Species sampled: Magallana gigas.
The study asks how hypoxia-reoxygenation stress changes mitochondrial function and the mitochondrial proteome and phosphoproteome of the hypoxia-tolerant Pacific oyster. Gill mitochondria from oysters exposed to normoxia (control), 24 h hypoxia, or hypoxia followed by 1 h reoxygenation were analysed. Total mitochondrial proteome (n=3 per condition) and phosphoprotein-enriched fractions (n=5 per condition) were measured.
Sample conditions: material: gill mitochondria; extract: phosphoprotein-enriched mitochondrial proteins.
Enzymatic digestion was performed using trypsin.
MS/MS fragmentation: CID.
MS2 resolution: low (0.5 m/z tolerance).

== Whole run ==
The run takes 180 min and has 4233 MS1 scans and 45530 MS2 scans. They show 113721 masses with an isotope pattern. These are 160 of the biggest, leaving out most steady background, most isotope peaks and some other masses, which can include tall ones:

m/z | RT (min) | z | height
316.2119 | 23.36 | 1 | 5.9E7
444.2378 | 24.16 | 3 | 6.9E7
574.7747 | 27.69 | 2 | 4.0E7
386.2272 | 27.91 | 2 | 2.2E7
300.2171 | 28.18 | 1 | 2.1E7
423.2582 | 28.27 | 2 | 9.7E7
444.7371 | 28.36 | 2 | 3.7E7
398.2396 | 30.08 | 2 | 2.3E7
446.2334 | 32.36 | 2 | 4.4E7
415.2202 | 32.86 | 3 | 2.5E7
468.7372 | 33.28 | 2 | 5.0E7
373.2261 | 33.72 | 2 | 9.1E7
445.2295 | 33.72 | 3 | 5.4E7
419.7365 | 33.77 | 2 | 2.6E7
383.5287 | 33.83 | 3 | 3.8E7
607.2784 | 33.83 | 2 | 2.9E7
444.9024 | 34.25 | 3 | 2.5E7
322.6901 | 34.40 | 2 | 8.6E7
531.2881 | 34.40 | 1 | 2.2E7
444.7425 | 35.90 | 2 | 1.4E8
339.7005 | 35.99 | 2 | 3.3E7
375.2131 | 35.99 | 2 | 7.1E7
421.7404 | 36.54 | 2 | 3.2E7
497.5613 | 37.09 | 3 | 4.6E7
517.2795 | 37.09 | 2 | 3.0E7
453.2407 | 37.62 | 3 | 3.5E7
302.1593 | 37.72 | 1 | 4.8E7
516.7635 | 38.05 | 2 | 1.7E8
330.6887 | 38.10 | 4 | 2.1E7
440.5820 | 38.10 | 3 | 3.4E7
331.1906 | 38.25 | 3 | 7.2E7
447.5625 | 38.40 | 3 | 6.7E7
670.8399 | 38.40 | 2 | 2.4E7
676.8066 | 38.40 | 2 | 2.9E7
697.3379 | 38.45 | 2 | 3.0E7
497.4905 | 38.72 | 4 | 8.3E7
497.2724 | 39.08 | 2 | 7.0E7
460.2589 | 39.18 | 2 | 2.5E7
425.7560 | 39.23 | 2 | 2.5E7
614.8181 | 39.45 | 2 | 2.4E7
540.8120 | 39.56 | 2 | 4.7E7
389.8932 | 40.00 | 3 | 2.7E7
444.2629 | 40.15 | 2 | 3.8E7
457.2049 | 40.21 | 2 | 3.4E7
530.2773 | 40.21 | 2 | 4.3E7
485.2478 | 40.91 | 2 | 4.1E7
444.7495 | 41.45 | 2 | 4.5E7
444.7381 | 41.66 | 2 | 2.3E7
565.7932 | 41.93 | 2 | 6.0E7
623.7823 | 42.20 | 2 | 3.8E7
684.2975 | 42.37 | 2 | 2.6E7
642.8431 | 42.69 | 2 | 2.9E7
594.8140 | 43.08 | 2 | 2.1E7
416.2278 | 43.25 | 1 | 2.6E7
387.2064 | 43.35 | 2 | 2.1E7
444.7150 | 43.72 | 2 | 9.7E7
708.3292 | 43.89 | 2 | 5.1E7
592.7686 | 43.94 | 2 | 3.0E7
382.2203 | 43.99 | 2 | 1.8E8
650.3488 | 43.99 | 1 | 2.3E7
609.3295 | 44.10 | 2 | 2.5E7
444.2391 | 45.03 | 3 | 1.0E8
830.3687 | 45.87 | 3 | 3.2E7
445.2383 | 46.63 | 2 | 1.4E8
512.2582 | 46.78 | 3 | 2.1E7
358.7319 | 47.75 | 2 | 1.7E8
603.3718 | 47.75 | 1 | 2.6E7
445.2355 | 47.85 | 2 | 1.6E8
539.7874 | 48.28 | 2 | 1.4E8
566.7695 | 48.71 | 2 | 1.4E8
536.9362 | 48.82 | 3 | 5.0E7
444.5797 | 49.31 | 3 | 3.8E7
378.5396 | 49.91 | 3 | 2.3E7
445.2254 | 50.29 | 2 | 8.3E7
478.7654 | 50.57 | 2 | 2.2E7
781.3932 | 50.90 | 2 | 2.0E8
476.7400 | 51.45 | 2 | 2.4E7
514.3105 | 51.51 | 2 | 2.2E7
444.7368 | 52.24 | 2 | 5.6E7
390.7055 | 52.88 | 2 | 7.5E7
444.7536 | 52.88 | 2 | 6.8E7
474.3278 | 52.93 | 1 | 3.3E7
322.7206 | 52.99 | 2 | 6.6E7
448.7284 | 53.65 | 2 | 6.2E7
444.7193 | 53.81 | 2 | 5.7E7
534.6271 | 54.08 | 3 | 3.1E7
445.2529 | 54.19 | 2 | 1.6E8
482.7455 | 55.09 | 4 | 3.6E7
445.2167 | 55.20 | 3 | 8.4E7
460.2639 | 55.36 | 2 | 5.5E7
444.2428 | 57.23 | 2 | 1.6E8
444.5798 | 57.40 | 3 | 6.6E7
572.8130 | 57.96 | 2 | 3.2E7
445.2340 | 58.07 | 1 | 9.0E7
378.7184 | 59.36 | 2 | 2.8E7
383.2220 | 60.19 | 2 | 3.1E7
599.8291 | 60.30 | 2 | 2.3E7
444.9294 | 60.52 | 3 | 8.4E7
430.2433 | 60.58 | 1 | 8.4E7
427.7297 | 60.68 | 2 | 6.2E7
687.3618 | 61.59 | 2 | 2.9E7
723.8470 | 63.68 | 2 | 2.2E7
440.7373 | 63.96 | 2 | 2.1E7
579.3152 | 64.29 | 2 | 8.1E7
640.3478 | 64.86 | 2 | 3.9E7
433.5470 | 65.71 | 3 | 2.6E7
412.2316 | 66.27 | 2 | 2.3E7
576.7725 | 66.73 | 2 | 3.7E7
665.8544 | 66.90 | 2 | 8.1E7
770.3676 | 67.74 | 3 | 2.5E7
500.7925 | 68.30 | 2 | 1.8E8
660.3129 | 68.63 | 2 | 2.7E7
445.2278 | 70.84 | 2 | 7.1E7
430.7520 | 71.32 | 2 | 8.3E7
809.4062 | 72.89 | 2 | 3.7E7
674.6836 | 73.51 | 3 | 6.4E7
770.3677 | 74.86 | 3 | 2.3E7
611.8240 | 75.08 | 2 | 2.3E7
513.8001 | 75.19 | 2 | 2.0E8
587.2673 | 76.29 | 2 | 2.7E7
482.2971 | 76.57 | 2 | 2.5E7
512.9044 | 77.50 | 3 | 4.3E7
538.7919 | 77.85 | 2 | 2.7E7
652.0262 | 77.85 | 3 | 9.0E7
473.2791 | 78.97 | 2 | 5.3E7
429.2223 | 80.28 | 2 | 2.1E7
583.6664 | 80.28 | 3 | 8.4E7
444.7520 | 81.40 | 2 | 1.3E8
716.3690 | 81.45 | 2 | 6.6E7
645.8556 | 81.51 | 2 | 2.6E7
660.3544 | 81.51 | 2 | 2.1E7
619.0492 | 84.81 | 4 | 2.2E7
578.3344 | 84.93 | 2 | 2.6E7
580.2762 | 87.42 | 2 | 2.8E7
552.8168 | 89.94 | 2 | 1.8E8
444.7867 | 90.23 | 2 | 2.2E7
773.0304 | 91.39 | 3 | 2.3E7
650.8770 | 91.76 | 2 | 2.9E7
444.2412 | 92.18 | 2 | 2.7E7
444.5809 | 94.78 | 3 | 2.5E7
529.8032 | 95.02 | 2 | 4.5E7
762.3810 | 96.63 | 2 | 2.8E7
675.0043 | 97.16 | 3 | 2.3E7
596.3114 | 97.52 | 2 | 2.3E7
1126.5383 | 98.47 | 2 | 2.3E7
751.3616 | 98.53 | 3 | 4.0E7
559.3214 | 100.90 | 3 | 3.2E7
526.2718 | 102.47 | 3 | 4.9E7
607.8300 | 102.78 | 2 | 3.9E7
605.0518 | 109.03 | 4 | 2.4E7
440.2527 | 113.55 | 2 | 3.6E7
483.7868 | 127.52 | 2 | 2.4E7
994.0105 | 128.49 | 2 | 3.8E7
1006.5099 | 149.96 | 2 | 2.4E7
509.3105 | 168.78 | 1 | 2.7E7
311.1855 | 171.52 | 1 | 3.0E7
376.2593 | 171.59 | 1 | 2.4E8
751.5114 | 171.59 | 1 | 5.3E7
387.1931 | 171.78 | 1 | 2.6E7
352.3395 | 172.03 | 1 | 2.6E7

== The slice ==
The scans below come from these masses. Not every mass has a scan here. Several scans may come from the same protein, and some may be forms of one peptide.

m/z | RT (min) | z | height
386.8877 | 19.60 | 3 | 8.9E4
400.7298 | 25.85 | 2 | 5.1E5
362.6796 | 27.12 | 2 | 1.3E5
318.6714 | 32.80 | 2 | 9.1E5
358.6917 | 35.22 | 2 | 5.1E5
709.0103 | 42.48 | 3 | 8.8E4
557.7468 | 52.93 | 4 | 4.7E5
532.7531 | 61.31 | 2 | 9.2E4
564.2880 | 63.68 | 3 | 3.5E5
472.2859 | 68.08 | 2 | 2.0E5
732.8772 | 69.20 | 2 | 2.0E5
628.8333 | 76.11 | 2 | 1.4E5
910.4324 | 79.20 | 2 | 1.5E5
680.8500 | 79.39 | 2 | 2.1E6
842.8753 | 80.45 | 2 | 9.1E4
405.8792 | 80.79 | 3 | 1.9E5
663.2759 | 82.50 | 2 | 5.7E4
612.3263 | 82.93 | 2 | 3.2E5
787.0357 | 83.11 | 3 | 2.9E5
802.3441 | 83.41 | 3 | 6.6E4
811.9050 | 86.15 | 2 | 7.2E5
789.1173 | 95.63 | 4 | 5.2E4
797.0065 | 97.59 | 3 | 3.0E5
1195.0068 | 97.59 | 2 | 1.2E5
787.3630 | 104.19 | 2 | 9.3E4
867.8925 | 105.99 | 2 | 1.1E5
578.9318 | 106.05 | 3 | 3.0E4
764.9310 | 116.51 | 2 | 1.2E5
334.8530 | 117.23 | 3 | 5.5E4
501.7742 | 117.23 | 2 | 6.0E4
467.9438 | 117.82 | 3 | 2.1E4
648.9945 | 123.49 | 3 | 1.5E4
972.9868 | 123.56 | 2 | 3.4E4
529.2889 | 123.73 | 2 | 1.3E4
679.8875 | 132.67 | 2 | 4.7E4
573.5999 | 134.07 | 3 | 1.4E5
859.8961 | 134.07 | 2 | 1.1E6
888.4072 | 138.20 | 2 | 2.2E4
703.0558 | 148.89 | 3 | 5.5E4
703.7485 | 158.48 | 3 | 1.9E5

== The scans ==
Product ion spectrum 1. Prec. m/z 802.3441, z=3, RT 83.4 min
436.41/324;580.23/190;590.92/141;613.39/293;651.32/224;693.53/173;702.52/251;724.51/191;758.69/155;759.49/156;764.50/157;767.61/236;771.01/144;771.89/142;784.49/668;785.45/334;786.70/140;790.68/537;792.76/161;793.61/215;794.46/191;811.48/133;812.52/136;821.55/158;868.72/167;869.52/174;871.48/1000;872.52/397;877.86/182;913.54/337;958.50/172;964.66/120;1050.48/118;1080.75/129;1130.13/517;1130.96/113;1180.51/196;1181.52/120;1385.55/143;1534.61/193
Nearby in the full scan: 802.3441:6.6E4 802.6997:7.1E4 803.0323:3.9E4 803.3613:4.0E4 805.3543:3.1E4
What it could be: {"EGIC[+57.0215]GSC[+57.0215]SM[+15.9949]NIGGSNTLAC[+57.0215]LC[+57.0215]K": "60%", "other": "40%"}
Protein: Succinate dehydrogenase [ubiquinone] iron-sulfur subunit, mitochondrial (A0A8W8KI85, Magallana gigas), if the peptide is right
Ions assigned: y4+ (580.23); y11++ (590.92); b11++ (613.39); y5+ (651.32); y6+ (764.50); b15++ (771.01); b16-H2O++ or y15-H2O++ (812.52); y15++ or b16++ (821.55); b17++ (877.86); b18++ (913.54); b21++ (1130.13); y11+ (1180.51); y11+ isotope (1181.52)

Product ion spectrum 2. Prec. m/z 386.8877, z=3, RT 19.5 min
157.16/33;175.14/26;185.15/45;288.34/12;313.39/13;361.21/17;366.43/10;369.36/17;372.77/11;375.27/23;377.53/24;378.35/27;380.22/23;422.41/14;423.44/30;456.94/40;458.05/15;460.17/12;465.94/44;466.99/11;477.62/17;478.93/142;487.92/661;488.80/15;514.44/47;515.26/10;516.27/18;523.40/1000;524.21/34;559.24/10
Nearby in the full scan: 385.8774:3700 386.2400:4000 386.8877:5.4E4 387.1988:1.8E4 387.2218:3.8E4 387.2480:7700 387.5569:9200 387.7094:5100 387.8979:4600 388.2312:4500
What it could be: {"IAENSKEVIR": "99%"}
Protein: Ribosome-recycling factor, mitochondrial (A0A8W8L9J6, Magallana gigas)
Ions assigned: y1+ (175.14); b2+ (185.15); y7++ (423.44); y8-H2O++ (478.93); y8++ (487.92); y9-H2O++ (514.44); y9++ (523.40)

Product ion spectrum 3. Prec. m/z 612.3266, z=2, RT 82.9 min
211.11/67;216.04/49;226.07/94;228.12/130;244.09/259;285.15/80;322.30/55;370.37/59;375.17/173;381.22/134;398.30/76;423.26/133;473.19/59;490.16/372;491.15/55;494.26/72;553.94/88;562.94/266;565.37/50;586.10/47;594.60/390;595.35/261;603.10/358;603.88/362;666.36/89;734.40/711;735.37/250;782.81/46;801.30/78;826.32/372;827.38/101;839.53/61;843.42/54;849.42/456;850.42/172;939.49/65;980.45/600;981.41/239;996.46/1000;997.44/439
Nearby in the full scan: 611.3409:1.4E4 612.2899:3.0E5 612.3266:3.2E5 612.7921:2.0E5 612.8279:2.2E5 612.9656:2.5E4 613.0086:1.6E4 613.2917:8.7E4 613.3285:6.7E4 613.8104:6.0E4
What it could be: {"VQGLC[+57.0215]TALSFK": "99%"}
Protein: Large ribosomal subunit protein uL4m (A0A8W8HZB5, Magallana gigas)
Ions assigned: b2-NH3+ (211.11); b2+ (228.12); b3+ (285.15); a4+ (370.37); y3+ or b4-NH3+ (381.22); b4+ (398.30); y4+ (494.26); y10-H2O++ (553.94); y10++ (562.94); y5+ (565.37); prec-H2O++ (603.10); y6+ (666.36); y7+ (826.32); y7+ isotope (827.38); b8+ (843.42); y8+ (939.49); y9+ (996.46); y9+ isotope (997.44)

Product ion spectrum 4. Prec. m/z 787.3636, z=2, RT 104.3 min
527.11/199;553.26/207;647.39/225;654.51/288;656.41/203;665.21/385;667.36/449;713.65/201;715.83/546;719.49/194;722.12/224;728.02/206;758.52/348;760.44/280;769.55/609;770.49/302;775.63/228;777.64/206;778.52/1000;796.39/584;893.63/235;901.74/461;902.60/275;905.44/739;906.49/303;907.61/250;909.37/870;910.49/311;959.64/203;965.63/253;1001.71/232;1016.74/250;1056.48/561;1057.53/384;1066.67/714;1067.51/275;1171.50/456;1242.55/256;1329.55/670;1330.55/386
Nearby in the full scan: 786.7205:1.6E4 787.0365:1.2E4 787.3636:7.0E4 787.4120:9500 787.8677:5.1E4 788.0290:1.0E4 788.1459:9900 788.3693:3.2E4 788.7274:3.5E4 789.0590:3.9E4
What it could be: {"MLSADFLENNYEK": "99%"}
Protein: Calcium-binding protein 39 (A0A8W8IU11, Magallana gigas)
Ions assigned: y4+ (553.26); y11-H2O++ (656.41); b6+ or y11++ (665.21); y5+ (667.36); y12++ (722.12); b7-H2O+ (760.44); prec-H2O++ (778.52); y6+ (796.39); y7+ (909.37); y7+ isotope (910.49); y8+ (1056.48); y8+ isotope (1057.53); y9+ (1171.50); y10+ (1242.55); y11+ (1329.55); y11+ isotope (1330.55)

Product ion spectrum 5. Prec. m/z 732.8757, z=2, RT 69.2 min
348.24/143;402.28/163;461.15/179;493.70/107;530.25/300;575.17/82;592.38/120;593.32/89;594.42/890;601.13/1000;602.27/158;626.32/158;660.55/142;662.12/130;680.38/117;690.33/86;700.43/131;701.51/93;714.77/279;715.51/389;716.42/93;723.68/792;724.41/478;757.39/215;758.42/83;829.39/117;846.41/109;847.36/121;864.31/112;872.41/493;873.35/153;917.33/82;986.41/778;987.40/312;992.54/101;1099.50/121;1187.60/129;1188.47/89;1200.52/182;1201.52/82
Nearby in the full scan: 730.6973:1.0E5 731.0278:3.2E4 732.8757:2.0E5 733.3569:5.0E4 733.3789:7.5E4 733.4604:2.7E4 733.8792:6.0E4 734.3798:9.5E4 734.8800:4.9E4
What it could be: {"TYTINN[+0.9840]GVAQNLR": "95%"}
Protein: Uncharacterized protein (A0A8W8P778, Magallana gigas)
Ions assigned: b3-H2O+ (348.24); y3+ (402.28); b4-H2O+ (461.15); y9++ (493.70); y4+ (530.25); b5-H2O+ (575.17); y5+ or y11++ (601.13); b6-H2O+ (690.33); y6+ (700.43); prec-H2O++ (723.68); y7+ (757.39); y7+ isotope (758.42); b8-H2O+ (846.41); b8-NH3+ (847.36); b8+ (864.31); y8+ (872.41); y8+ isotope (873.35); b9-H2O+ (917.33); y9+ (986.41); y9+ isotope (987.40); y10+ (1099.50); y11+ (1200.52); y11+ isotope (1201.52)

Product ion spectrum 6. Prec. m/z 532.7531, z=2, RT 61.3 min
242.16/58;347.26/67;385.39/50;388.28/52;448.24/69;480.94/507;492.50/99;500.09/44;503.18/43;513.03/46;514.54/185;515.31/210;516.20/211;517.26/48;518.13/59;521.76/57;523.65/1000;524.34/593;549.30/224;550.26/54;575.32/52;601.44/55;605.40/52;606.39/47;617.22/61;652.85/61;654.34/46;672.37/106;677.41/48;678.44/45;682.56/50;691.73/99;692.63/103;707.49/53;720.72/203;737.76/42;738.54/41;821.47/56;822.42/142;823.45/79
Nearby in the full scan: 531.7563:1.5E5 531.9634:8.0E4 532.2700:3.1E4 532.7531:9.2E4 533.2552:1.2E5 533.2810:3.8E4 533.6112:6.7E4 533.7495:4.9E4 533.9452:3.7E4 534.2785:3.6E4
What it could be: {"[-17.0265]-QYLQTTGDR": "90%"}
Protein: Succinate dehydrogenase [ubiquinone] iron-sulfur subunit, mitochondrial (A0A8W8KI85, Magallana gigas)
Ions assigned: y3+ (347.26); b3+ (388.28); y4+ (448.24); b4+ (516.20); b4+ isotope (517.26); prec-H2O++ (523.65); y5+ (549.30); y5+ isotope (550.26); b5+ (617.22); y6+ (677.41)

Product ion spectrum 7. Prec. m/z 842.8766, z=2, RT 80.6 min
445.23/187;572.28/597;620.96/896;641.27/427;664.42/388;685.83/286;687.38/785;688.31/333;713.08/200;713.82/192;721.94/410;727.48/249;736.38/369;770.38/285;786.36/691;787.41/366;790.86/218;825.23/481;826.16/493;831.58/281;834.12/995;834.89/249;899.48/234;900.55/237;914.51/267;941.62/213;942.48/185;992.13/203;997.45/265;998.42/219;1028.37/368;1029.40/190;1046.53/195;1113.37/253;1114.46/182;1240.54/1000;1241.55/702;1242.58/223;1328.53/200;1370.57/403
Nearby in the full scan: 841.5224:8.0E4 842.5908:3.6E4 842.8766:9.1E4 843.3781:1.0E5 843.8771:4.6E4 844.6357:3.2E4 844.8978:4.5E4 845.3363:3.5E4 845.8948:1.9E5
What it could be: {"LEDSPDNQVDSFYR": "99%"}
Protein: EGF-like domain-containing protein (A0A8W8IU15, Magallana gigas)
Ions assigned: b4+ (445.23); y4+ (572.28); y10++ (620.96); y11++ (664.42); y5+ (687.38); y5+ isotope (688.31); y12++ (721.94); y6+ (786.36); y6+ isotope (787.41); prec-H2O++ (834.12); b8+ (899.48); y7+ (914.51); y8+ (1028.37); y8+ isotope (1029.40); b10+ (1113.37); b10+ isotope (1114.46); y10+ (1240.54); y10+ isotope (1241.55)

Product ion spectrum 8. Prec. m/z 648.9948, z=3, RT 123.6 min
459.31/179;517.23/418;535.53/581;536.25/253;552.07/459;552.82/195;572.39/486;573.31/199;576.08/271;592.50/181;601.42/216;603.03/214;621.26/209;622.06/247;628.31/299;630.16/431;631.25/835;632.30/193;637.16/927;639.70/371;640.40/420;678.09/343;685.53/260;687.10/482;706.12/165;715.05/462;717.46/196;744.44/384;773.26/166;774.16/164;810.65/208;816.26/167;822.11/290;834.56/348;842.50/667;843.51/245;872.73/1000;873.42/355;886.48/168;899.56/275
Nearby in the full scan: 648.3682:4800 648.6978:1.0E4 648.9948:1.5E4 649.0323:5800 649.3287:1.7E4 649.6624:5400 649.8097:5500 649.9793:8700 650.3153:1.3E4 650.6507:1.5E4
What it could be: {"[+42.0106]-ATVM[+15.9949]NPGIPYVGGIPGGMR": "99%"}
Protein: Galectin (A0A8W8I555, Magallana gigas)
Ions assigned: y5+ (517.23); b10++ or y11++ (552.07); b11-H2O++ (592.50); b11++ (601.42); y6+ or b12++ (630.16); y13++ (637.16); b14-H2O++ (706.12); b14++ (715.05); y8+ (744.44); b8+ (842.50)

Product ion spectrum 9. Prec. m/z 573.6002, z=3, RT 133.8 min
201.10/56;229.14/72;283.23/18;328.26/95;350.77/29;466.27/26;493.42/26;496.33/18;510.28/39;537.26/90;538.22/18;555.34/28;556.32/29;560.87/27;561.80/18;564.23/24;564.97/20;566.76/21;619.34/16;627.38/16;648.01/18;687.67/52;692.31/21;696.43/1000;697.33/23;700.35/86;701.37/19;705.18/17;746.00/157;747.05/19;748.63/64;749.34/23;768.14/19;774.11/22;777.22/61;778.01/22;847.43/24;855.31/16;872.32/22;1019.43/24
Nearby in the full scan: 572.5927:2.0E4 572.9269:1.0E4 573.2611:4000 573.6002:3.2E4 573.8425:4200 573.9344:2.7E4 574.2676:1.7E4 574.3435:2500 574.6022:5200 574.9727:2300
What it could be: {"DLVPDMSNFYAQYR": "98%"}
Protein: Succinate dehydrogenase [ubiquinone] iron-sulfur subunit, mitochondrial (A0A8W8KI85, Magallana gigas)
Ions assigned: a2+ (201.10); b2+ (229.14); b3+ (328.26); y5++ (350.77); y3+ (466.27); b9++ (510.28); y4+ (537.26); y4+ isotope (538.22); y11++ (696.43); y5+ (700.35); y5+ isotope (701.37); y12++ (746.00); y6+ (847.43); b8+ (872.32); b9+ (1019.43)

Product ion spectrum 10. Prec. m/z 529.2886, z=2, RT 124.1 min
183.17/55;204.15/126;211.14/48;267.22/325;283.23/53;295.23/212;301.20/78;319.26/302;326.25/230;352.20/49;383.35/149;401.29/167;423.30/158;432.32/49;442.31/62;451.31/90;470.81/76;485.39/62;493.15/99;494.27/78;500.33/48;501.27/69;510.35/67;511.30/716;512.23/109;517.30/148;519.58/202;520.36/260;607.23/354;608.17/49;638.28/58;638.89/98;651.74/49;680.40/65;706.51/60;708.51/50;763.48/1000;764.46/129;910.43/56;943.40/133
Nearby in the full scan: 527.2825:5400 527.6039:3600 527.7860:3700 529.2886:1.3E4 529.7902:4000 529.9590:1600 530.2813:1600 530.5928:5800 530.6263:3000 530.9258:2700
What it could be: {"FFGVALFEK": "99%"}
Protein: EGF-like domain-containing protein (A0A8W8IU15, Magallana gigas)
Ions assigned: a2+ (267.22); b2+ (295.23); b3+ (352.20); y3+ (423.30); b4+ (451.31); prec-H2O++ (520.36); y5+ (607.23); y5+ isotope (608.17); y6+ (706.51); y7+ (763.48); y8+ (910.43)

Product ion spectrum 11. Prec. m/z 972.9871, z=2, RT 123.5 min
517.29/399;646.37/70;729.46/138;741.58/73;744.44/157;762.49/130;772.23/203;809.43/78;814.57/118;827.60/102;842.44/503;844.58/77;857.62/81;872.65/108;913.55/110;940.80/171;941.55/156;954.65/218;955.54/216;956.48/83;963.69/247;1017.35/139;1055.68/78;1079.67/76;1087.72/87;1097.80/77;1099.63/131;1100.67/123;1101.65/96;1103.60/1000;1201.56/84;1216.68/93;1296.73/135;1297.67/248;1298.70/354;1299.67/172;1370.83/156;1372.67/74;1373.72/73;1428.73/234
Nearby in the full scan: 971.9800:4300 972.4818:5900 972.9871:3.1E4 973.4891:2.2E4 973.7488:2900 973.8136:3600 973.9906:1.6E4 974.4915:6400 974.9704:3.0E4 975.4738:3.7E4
Same neutral mass as scan 8, in a different charge state and at about the same time. Shared peaks include that scan's b8+, y5+ and y8+.
What it could be: {"[+42.0106]-ATVM[+15.9949]NPGIPYVGGIPGGMR": "90%"}
Protein: Galectin (A0A8W8I555, Magallana gigas)
Ions assigned: y5+ (517.29); b7+ (729.46); y8+ (744.44); b8+ (842.44); y11+ (1103.60); b11+ (1201.56); y12+ (1216.68); b13-H2O+ (1297.67); b13-NH3+ (1298.70); b13-NH3+ isotope (1299.67); y14+ (1370.83); b14+ (1428.73)

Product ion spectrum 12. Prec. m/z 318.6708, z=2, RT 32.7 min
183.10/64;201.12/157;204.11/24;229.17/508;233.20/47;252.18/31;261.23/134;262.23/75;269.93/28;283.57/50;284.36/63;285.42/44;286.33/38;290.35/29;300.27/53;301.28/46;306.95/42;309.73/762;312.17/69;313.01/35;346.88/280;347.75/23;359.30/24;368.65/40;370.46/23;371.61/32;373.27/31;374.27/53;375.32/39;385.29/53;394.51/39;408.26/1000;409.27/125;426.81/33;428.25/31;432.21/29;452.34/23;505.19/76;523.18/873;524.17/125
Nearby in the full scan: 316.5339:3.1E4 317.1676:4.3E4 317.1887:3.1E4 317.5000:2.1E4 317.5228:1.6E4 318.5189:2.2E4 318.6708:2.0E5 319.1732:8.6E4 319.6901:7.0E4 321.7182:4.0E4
What it could be: not identified

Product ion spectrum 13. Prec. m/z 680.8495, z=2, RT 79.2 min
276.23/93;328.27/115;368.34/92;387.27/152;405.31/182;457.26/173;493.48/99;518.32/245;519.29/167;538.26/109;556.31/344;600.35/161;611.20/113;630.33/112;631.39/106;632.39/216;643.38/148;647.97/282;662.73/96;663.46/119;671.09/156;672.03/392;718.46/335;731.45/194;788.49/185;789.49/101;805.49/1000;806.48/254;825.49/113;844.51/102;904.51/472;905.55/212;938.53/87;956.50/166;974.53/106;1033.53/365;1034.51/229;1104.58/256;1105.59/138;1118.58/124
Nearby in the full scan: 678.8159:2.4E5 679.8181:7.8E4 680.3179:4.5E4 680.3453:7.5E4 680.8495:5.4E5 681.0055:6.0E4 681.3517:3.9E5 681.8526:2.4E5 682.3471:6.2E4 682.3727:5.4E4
What it could be: {"IEGSWGVINETR": "99%"}
Protein: Large ribosomal subunit protein bL17m (A0A8W8MP53, Magallana gigas)
Ions assigned: y2+ (276.23); b4+ (387.27); y3+ (405.31); y4+ (519.29); b6+ (630.33); y5+ (632.39); prec-H2O++ (672.03); y6+ (731.45); y7+ (788.49); y7+ isotope (789.49); b9-H2O+ (938.53); b9+ (956.50); y8+ (974.53); y10+ (1118.58)

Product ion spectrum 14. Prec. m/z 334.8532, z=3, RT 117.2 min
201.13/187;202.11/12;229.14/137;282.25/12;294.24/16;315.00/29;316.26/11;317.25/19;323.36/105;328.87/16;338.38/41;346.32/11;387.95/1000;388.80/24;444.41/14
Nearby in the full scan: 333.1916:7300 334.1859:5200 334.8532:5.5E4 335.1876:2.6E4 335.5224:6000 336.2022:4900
What it could be: {"DLVHMLFK": "99%"}
Protein: Large ribosomal subunit protein bL17m (A0A8W8MP53, Magallana gigas)
Ions assigned: a2+ (201.13); b2+ (229.14); y5++ (338.38); y6++ (387.95)

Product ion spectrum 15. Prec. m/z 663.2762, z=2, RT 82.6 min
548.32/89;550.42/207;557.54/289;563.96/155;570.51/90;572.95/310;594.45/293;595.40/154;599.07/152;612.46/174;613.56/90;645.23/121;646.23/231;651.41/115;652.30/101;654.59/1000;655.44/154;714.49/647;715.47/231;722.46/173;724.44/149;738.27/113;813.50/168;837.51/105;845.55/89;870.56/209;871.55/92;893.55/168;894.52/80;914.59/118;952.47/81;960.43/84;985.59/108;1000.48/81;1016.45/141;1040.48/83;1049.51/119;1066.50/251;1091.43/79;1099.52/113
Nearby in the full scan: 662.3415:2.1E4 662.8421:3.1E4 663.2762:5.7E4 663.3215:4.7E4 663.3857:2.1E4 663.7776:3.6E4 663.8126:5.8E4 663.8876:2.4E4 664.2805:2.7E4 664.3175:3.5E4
What it could be: {"FSMDTRYDQY": "99%"}
Protein: Large ribosomal subunit protein uL4m (A0A8W8HZB5, Magallana gigas)
Ions assigned: b9++ (572.95); prec-H2O++ (654.59); b6+ (738.27); y6+ (845.55); y7+ (960.43); b8+ (1016.45); y8+ (1091.43)

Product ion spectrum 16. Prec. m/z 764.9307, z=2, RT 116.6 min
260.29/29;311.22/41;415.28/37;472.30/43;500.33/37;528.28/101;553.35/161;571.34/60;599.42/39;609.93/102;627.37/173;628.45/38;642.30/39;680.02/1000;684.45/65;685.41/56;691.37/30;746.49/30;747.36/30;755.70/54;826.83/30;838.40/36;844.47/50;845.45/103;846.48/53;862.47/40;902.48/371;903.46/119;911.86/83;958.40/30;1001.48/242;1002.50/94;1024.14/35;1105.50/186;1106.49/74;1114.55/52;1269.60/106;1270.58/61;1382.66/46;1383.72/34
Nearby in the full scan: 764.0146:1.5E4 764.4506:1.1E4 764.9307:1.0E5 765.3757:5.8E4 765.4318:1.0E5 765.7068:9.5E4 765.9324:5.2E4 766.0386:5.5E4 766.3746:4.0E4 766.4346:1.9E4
What it could be: {"GLPFIVGC[+57.0215]NPTILK": "99%"}
Protein: Protein-serine/threonine kinase (CGI_10025674, K1RCK5, Magallana gigas)
Ions assigned: y2+ (260.29); b4+ (415.28); a5+ (500.33); b5+ (528.28); y5-H2O+ (553.35); y5+ (571.34); a6+ (599.42); b6+ (627.37); b6+ isotope (628.45); y12++ (680.02); b7+ (684.45); y6+ (685.41); b8+ (844.47); y7+ (845.45); y7+ isotope (846.48); y8+ (902.48); y8+ isotope (903.46); b9+ (958.40); y9+ (1001.48); y9+ isotope (1002.50); y10+ (1114.55); b12+ (1269.60); b12+ isotope (1270.58); b13+ (1382.66); b13+ isotope (1383.72)

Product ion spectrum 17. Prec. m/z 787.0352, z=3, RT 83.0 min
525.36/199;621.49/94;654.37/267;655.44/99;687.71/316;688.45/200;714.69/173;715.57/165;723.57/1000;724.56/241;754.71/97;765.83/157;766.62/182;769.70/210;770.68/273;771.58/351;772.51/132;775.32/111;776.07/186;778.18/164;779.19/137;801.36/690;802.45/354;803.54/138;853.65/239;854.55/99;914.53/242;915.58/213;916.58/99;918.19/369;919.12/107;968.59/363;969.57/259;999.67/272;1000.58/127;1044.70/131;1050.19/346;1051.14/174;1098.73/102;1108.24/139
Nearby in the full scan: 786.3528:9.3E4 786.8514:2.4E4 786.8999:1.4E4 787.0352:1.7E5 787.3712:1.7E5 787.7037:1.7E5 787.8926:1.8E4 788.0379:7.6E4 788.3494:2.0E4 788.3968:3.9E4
What it could be: {"VLNSNKEEESEDAIFEYTNK": "90%"}
Protein: Ribosome-recycling factor, mitochondrial (A0A8W8L9J6, Magallana gigas)
Ions assigned: y4+ (525.36); b11-H2O++ (621.49); y5+ (654.37); y5+ isotope (655.44); b12++ (687.71); y12++ or b13++ (723.57); y6+ (801.36); y6+ isotope (802.45); b15++ (853.65); y7+ or b8+ (914.53); b16++ (918.19); b17++ (999.67); b18++ (1050.19)

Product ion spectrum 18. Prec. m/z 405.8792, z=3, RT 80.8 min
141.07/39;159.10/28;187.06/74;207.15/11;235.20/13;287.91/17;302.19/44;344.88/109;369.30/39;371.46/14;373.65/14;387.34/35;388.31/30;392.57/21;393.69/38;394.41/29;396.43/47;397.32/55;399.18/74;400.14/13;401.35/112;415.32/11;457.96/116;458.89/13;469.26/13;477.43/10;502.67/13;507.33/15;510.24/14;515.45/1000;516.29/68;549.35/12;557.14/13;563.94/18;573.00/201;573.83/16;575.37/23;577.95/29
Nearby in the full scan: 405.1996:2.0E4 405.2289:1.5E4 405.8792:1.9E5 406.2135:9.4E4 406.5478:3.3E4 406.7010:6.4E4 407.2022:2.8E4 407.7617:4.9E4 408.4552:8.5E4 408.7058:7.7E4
What it could be: {"ADDLLNWGRR": "99%"}
Protein: NADH:ubiquinone oxidoreductase-like 20kDa subunit domain-containing protein (A0A8W8I0K2, Magallana gigas)
Ions assigned: b2+ (187.06); b3+ (302.19); y5++ (344.88); y6++ (401.35); y7++ (457.96); y8++ (515.45); y9++ (573.00)

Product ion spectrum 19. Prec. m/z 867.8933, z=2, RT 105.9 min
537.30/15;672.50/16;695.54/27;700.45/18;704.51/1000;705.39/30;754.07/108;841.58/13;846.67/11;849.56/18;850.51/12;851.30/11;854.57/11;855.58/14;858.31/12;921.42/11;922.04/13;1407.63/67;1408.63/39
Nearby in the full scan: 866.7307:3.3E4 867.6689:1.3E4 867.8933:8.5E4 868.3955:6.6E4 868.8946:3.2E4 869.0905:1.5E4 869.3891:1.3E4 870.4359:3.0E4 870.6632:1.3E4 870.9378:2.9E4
Compared with scan 9, the neutral mass is about 15.99 Da heavier. Shared peaks include that scan's y4+ and y5+. Shifted by that mass, divided by the ion's charge: that scan's y11++ to 704.51, y12++ to 754.07.
What it could be: {"DLVPDM[+15.9949]SNFYAQYR": "90%"}
Protein: Succinate dehydrogenase [ubiquinone] iron-sulfur subunit, mitochondrial (A0A8W8KI85, Magallana gigas)
Ions assigned: y4+ (537.30); y11-H2O++ (695.54); y5+ (700.45); y11++ (704.51); y12++ (754.07); y11+ (1407.63); y11+ isotope (1408.63)

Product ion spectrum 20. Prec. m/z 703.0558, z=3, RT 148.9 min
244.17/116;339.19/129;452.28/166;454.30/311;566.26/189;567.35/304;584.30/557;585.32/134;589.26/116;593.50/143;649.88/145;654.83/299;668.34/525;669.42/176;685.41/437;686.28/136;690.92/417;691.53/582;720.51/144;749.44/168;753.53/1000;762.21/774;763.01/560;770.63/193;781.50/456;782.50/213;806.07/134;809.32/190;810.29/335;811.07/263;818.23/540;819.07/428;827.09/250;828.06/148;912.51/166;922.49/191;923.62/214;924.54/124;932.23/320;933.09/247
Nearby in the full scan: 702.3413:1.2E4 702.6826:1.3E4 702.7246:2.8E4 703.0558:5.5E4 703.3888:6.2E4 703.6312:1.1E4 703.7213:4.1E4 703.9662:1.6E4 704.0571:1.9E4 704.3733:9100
What it could be: {"ELNLNPQIN[+0.9840]GTMLTIPIPK": "95%"}
Protein: Ribosome-recycling factor, mitochondrial (A0A8W8L9J6, Magallana gigas)
Ions assigned: y2+ (244.17); b3-H2O+ or y3-H2O+ (339.19); b4-H2O+ (452.28); y4+ (454.30); b5-H2O+ (566.26); y5+ (567.35); b5+ (584.30); b5+ isotope (585.32); b11-H2O++ (589.26); y11++ (593.50); y12++ (649.88); b12-H2O++ (654.83); y6+ (668.34); y6+ isotope (669.42); b13++ (720.51); y14++ or b14-H2O++ (762.21); y7+ (781.50); y7+ isotope (782.50); b7+ (809.32); y8+ (912.51); b8+ (922.49); b17-H2O++ (923.62)

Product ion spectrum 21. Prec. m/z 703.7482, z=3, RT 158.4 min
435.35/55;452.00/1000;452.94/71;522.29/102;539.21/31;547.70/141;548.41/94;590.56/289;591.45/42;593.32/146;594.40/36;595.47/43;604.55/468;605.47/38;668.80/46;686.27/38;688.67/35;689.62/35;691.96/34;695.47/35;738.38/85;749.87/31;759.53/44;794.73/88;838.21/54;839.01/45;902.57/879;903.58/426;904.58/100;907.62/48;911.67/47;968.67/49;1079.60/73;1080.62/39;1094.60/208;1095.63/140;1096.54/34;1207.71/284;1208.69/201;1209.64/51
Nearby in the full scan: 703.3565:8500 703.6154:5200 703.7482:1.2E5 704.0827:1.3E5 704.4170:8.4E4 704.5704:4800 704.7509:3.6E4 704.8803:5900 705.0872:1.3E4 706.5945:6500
What it could be: {"IDLKPILDEGIPVLASFLR": "90%"}
Protein: Cullin-associated NEDD8-dissociated protein 1 (CGI_10008933, K1PK85, Magallana gigas)
Ions assigned: y3+ (435.35); y8++ (452.00); y4+ (522.29); b10++ (547.70); y5+ (593.32); y5+ isotope (594.40); b11-H2O++ (595.47); b11++ (604.55); b15++ (794.73); b16++ (838.21); y8+ (902.57); y8+ isotope (903.58); b17++ (911.67); b10+ (1094.60); b10+ isotope (1095.63); b11+ (1207.71); b11+ isotope (1208.69)

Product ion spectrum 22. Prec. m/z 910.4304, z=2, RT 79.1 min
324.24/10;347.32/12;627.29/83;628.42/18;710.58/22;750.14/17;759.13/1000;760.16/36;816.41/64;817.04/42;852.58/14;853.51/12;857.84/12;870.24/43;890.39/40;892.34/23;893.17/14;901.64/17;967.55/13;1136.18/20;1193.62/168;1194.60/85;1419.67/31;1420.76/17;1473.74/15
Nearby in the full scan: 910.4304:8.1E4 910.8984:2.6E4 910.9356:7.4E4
What it could be: {"STDPPEPENEYTISIK": "90%"}
Protein: Sorting nexin-2 (A0A8W8HP71, Magallana gigas)
Ions assigned: y3+ (347.32); b6+ (627.29); b6+ isotope (628.42); y12++ (710.58); y13++ (759.13); y14++ (816.41); y10+ (1193.62); y10+ isotope (1194.60); y12+ (1419.67); y12+ isotope (1420.76); b13+ (1473.74)

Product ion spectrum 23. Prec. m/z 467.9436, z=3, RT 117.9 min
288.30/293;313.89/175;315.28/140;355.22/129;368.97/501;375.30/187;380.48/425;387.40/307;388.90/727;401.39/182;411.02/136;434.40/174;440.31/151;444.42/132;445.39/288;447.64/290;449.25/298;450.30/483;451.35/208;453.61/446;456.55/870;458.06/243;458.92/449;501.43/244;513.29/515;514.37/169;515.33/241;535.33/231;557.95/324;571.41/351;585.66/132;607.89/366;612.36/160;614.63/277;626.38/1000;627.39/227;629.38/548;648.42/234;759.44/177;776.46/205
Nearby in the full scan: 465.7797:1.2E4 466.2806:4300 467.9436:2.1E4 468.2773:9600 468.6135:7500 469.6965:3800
What it could be: {"KDVVAIFNNLLR": "99%"}
Protein: Calcium-binding protein 39 (A0A8W8IU11, Magallana gigas)
Ions assigned: y2+ (288.30); b6++ (313.89); a3+ or y5++ (315.28); b7++ (387.40); y6++ (388.90); y3+ (401.39); b8++ (444.42); y7++ (445.39); b9++ (501.43); b5+ (513.29); b5+ isotope (514.37); y4+ (515.33); b10++ (557.95); y5-NH3+ (612.36); b11++ (614.63); b6+ (626.38); b6+ isotope (627.39); y5+ (629.38); y6-NH3+ (759.44); y6+ (776.46)

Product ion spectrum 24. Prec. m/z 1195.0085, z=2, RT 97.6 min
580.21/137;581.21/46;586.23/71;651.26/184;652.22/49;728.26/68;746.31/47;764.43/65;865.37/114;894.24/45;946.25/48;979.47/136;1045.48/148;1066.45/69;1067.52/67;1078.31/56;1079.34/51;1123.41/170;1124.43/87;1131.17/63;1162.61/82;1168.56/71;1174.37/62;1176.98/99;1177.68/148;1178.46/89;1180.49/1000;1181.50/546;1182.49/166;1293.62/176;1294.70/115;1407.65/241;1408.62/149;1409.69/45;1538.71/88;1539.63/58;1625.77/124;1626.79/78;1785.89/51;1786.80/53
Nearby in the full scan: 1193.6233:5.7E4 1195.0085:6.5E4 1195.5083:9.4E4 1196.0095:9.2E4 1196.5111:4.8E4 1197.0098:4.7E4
What it could be: {"EGIC[+57.0215]GSC[+57.0215]SMNIGGSNTLAC[+57.0215]LC[+57.0215]K": "99%"}
Protein: Succinate dehydrogenase [ubiquinone] iron-sulfur subunit, mitochondrial (A0A8W8KI85, Magallana gigas)
Ions assigned: y4+ (580.21); y4+ isotope (581.21); b6-H2O+ (586.23); y5+ (651.26); y5+ isotope (652.22); y6+ (764.43); y7+ (865.37); y8+ (979.47); y19++ (1045.48); y9+ (1066.45); b10-H2O+ (1078.31); y10+ (1123.41); y10+ isotope (1124.43); y11-H2O+ (1162.61); y11+ (1180.49); y11+ isotope (1181.50); y12+ (1293.62); y12+ isotope (1294.70); y13+ (1407.65); y13+ isotope (1408.62); y14+ (1538.71); y14+ isotope (1539.63); y15+ (1625.77); y15+ isotope (1626.79); y16+ (1785.89); y16+ isotope (1786.80)

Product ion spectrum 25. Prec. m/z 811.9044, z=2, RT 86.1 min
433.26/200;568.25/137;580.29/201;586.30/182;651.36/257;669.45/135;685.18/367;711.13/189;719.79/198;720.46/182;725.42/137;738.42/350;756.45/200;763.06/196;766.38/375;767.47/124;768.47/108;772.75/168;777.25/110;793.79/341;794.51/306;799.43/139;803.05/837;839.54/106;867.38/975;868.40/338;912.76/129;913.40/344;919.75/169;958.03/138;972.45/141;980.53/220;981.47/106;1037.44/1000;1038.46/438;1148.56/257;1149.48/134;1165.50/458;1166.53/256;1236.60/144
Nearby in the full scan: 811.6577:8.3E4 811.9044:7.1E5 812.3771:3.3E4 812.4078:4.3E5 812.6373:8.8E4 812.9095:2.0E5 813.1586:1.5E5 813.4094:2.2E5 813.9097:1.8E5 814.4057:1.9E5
What it could be: {"LATTAQGITDAFNDGK": "99%"}
Protein: Dipeptidase (A0A8W8M9K6, Magallana gigas)
Ions assigned: y4+ (433.26); b6-H2O+ (568.25); y5+ (580.29); b6+ (586.30); y6+ (651.36); y13++ (669.45); y14++ (719.79); b8-H2O+ (738.42); b8+ (756.45); y7+ (766.38); y7+ isotope (767.47); prec-H2O++ (803.05); b9-H2O+ (839.54); y8+ (867.38); y8+ isotope (868.40); b10+ (972.45); y9+ (980.53); y9+ isotope (981.47); y10+ (1037.44); y10+ isotope (1038.46); y11-NH3+ (1148.56); y11-NH3+ isotope (1149.48); y11+ (1165.50); y11+ isotope (1166.53); y12+ (1236.60)

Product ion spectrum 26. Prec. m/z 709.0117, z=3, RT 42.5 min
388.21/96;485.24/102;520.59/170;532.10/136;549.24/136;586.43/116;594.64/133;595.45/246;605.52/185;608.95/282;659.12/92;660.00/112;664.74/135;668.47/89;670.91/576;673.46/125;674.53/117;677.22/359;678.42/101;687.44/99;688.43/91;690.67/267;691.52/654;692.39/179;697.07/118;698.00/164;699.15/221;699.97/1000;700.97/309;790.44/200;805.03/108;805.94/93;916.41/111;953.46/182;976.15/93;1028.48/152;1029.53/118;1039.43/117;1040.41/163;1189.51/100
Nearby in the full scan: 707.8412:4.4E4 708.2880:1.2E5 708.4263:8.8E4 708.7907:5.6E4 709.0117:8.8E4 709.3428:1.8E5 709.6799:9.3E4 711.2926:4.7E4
What it could be: no confident match

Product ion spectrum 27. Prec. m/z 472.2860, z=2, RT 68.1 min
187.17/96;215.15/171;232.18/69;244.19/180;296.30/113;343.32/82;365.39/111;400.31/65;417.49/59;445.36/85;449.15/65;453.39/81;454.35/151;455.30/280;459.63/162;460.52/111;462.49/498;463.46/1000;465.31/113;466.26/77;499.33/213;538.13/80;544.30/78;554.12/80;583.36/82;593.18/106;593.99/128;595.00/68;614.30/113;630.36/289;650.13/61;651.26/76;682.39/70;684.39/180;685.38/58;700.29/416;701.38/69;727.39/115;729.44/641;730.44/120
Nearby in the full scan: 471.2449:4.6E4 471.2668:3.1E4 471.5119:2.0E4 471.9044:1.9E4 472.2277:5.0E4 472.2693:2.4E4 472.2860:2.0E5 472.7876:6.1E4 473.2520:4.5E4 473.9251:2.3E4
What it could be: {"LTVMGVVPK": "99%"}
Protein: Transient receptor potential cation channel subfamily M member 3 (A0A8W8NHN9, Magallana gigas)
Ions assigned: a2+ (187.17); b2+ (215.15); y2+ (244.19); b3-H2O+ (296.30); y3+ (343.32); y7++ (365.39); b4+ (445.36); prec-H2O++ (463.46); y5+ (499.33); b6-H2O+ (583.36); y6+ (630.36); b7-H2O+ (682.39); b7+ (700.29); b7+ isotope (701.38); y7+ (729.44); y7+ isotope (730.44)

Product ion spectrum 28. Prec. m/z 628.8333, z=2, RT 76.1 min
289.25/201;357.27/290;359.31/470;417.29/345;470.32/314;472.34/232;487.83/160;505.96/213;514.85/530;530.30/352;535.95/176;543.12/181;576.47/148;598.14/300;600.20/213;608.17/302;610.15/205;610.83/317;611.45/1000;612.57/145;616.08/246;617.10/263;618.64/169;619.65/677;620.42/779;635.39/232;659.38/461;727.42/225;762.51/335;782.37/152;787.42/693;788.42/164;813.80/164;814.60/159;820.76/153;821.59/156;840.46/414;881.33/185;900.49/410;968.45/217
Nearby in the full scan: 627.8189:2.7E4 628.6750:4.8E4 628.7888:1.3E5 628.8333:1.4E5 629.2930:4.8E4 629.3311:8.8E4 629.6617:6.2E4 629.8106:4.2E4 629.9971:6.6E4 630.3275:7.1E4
What it could be: {"DLQIQELQNR": "99%"}
Protein: Mitochondria-eating protein (A0A8W8KQS5, Magallana gigas)
Ions assigned: y2+ (289.25); b3+ (357.27); y3+ (417.29); b4+ (470.32); y8-H2O++ (505.96); y8++ (514.85); y4+ (530.30); prec-H2O++ (619.65); y5+ (659.38); b6+ (727.42); y6+ (787.42); y6+ isotope (788.42); b7+ (840.46); y7+ (900.49); b8+ (968.45)

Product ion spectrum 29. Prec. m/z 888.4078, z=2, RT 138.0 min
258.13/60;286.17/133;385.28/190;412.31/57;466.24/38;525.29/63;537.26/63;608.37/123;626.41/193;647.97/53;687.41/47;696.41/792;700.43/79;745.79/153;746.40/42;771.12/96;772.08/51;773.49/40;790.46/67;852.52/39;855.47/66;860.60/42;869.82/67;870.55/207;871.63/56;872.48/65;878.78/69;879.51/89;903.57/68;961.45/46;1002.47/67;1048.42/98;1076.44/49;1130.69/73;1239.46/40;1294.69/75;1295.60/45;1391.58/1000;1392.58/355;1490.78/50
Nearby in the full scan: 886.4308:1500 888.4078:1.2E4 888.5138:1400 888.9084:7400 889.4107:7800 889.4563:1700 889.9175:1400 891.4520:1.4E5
Compared with scan 9, this peptide measures about 57.02 Da heavier. The peaks in common include that scan's y3+, y4+, y11++ and y12++. Shifted by that mass: that scan's b2+ to 286.17, b3+ to 385.28, b9+ to 1076.44.
What it could be: {"[+57.0215]-DLVPDMSNFYAQYR": "70%", "other": "30%"}
Protein: Succinate dehydrogenase [ubiquinone] iron-sulfur subunit, mitochondrial (A0A8W8KI85, Magallana gigas), if the peptide is right
Ions assigned: a2+ (258.13); b2+ (286.17); b3+ (385.28); y3+ (466.24); y4+ (537.26); y10++ (647.97); y11-H2O++ (687.41); y11++ (696.41); y12++ (745.79); prec-H2O++ (879.51); y7+ (961.45); y8+ (1048.42); b9+ (1076.44); b10+ (1239.46); y10+ (1294.69); y10+ isotope (1295.60); y11+ (1391.58); y11+ isotope (1392.58); y12+ (1490.78)

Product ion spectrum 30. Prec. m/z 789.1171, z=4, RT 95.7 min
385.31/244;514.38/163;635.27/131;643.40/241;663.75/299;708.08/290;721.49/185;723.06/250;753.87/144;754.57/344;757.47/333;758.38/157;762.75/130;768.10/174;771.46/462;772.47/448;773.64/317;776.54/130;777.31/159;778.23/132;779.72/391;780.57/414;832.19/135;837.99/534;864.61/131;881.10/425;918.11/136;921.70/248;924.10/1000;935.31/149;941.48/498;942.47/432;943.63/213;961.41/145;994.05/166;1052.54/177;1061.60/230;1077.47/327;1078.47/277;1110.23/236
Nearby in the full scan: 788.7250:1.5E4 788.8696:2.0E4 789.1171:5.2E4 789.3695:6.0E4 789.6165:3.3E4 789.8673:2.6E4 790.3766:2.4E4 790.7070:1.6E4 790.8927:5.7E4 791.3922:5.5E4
What it could be: none found

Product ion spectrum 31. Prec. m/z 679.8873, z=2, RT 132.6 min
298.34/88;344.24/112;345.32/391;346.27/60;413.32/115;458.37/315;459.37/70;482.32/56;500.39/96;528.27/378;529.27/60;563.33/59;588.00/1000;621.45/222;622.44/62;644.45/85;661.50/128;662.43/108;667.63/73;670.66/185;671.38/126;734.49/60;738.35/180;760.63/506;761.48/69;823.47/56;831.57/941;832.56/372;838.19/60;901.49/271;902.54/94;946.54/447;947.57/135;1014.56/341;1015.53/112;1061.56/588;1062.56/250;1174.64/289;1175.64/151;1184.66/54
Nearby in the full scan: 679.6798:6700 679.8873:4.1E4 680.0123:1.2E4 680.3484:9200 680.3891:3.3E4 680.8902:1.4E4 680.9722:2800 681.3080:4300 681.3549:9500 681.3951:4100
What it could be: {"ALLDDPLYIGLR": "99%"}
Protein: Malic enzyme (A0A8W8JG84, Magallana gigas)
Ions assigned: b3+ (298.34); y3+ (345.32); b4+ (413.32); y4+ (458.37); y4+ isotope (459.37); a5+ (500.39); b5+ (528.27); b5+ isotope (529.27); y10++ (588.00); y5+ (621.45); y5+ isotope (622.44); y11++ (644.45); prec-H2O++ (670.66); y6+ (734.49); b7+ (738.35); y7+ (831.57); y7+ isotope (832.56); b8+ (901.49); b8+ isotope (902.54); y8+ (946.54); y8+ isotope (947.57); b9+ (1014.56); b9+ isotope (1015.53); y9+ (1061.56); y9+ isotope (1062.56); y10+ (1174.64); y10+ isotope (1175.64); b11+ (1184.66)

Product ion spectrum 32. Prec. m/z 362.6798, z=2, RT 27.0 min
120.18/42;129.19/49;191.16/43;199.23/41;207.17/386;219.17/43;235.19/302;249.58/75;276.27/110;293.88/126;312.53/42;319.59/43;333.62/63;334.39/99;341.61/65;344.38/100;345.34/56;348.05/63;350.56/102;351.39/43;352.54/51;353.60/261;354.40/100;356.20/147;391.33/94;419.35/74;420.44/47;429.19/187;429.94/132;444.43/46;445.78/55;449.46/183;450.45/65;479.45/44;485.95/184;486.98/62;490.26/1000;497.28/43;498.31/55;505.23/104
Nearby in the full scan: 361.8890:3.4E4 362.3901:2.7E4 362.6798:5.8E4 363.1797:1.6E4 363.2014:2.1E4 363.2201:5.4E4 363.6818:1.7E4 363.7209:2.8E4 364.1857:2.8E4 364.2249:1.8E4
What it could be: no reliable match

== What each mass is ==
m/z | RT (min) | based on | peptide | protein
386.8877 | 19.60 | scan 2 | IAENSKEVIR | Ribosome-recycling factor, mitochondrial (A0A8W8L9J6)
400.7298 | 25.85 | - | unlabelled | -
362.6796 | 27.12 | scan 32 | unlabelled | -
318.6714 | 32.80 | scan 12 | unlabelled | -
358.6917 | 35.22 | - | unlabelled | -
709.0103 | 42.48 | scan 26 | unlabelled | -
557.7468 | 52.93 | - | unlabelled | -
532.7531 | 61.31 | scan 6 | [-17.0265]-QYLQTTGDR | Succinate dehydrogenase [ubiquinone] iron-sulfur subunit, mitochondrial (A0A8W8KI85)
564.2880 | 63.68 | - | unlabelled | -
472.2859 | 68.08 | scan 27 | LTVMGVVPK | Transient receptor potential cation channel subfamily M member 3 (A0A8W8NHN9)
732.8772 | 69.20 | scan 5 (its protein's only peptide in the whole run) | TYTINN[+0.9840]GVAQNLR | Uncharacterized protein (A0A8W8P778) (rests on one peptide)
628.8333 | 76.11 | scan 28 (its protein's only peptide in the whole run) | DLQIQELQNR | Mitochondria-eating protein (A0A8W8KQS5) (rests on one peptide)
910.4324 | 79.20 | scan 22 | STDPPEPENEYTISIK | Sorting nexin-2 (A0A8W8HP71)
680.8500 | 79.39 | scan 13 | IEGSWGVINETR | Large ribosomal subunit protein bL17m (A0A8W8MP53)
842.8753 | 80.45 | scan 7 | LEDSPDNQVDSFYR | EGF-like domain-containing protein (A0A8W8IU15)
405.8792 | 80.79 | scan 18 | ADDLLNWGRR | NADH:ubiquinone oxidoreductase-like 20kDa subunit domain-containing protein (A0A8W8I0K2)
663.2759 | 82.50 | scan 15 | FSMDTRYDQY | Large ribosomal subunit protein uL4m (A0A8W8HZB5)
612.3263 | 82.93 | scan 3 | VQGLC[+57.0215]TALSFK | Large ribosomal subunit protein uL4m (A0A8W8HZB5)
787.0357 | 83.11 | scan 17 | VLNSNKEEESEDAIFEYTNK | Ribosome-recycling factor, mitochondrial (A0A8W8L9J6)
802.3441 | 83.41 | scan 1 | EGIC[+57.0215]GSC[+57.0215]SM[+15.9949]NIGGSNTLAC[+57.0215]LC[+57.0215]K (uncertain) | Succinate dehydrogenase [ubiquinone] iron-sulfur subunit, mitochondrial (A0A8W8KI85), if the peptide is right
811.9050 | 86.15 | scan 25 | LATTAQGITDAFNDGK | Dipeptidase (A0A8W8M9K6)
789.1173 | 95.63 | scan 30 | unlabelled | -
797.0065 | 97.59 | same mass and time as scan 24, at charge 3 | EGIC[+57.0215]GSC[+57.0215]SMNIGGSNTLAC[+57.0215]LC[+57.0215]K | Succinate dehydrogenase [ubiquinone] iron-sulfur subunit, mitochondrial (A0A8W8KI85)
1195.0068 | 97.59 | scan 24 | EGIC[+57.0215]GSC[+57.0215]SMNIGGSNTLAC[+57.0215]LC[+57.0215]K | Succinate dehydrogenase [ubiquinone] iron-sulfur subunit, mitochondrial (A0A8W8KI85)
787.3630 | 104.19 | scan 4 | MLSADFLENNYEK | Calcium-binding protein 39 (A0A8W8IU11)
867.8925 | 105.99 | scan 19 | DLVPDM[+15.9949]SNFYAQYR | Succinate dehydrogenase [ubiquinone] iron-sulfur subunit, mitochondrial (A0A8W8KI85)
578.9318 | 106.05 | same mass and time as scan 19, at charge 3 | DLVPDM[+15.9949]SNFYAQYR | Succinate dehydrogenase [ubiquinone] iron-sulfur subunit, mitochondrial (A0A8W8KI85)
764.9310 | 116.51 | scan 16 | GLPFIVGC[+57.0215]NPTILK | Protein-serine/threonine kinase (K1RCK5)
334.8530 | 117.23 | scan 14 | DLVHMLFK | Large ribosomal subunit protein bL17m (A0A8W8MP53)
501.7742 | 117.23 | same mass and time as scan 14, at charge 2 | DLVHMLFK | Large ribosomal subunit protein bL17m (A0A8W8MP53)
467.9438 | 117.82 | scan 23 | KDVVAIFNNLLR | Calcium-binding protein 39 (A0A8W8IU11)
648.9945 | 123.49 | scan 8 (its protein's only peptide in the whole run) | [+42.0106]-ATVM[+15.9949]NPGIPYVGGIPGGMR | Galectin (A0A8W8I555) (rests on one peptide)
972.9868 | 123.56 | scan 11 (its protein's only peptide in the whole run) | [+42.0106]-ATVM[+15.9949]NPGIPYVGGIPGGMR | Galectin (A0A8W8I555) (rests on one peptide)
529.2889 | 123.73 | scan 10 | FFGVALFEK | EGF-like domain-containing protein (A0A8W8IU15)
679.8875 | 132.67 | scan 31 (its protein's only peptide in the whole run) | ALLDDPLYIGLR | Malic enzyme (A0A8W8JG84) (rests on one peptide)
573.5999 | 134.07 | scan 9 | DLVPDMSNFYAQYR | Succinate dehydrogenase [ubiquinone] iron-sulfur subunit, mitochondrial (A0A8W8KI85)
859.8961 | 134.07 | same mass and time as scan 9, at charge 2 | DLVPDMSNFYAQYR | Succinate dehydrogenase [ubiquinone] iron-sulfur subunit, mitochondrial (A0A8W8KI85)
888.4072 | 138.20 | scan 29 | [+57.0215]-DLVPDMSNFYAQYR (uncertain) | Succinate dehydrogenase [ubiquinone] iron-sulfur subunit, mitochondrial (A0A8W8KI85), if the peptide is right
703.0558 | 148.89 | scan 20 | ELNLNPQIN[+0.9840]GTMLTIPIPK | Ribosome-recycling factor, mitochondrial (A0A8W8L9J6)
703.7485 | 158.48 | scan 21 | IDLKPILDEGIPVLASFLR | Cullin-associated NEDD8-dissociated protein 1 (K1PK85)

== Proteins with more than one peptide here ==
- Scans 2, 17 and 20: 3 peptides of Ribosome-recycling factor, mitochondrial (A0A8W8L9J6, Magallana gigas). These scans cover residues 196-214, 230-239 and 248-267 of its 292 residues.
- Scans 3 and 15: 2 peptides of Large ribosomal subunit protein uL4m (A0A8W8HZB5, Magallana gigas). These scans cover residues 194-204 and 308-317 of its 317 residues.
- Scans 4 and 23: 2 peptides of Calcium-binding protein 39 (A0A8W8IU11, Magallana gigas). These scans cover residues 95-106 and 196-208 of its 340 residues.
- Scans 6, 9, 19 and 24: 3 peptides of Succinate dehydrogenase [ubiquinone] iron-sulfur subunit, mitochondrial (A0A8W8KI85, Magallana gigas). These scans cover residues 94-115, 137-150 and 170-178 of its 285 residues. Scans 1 and 29 may belong here too.
- Scans 7 and 10: 2 peptides of EGF-like domain-containing protein (A0A8W8IU15, Magallana gigas). These scans cover residues 251-259 and 1052-1065 of its 1091 residues.
- Scans 13 and 14: 2 peptides of Large ribosomal subunit protein bL17m (A0A8W8MP53, Magallana gigas). These scans cover residues 43-54 and 86-93 of its 252 residues.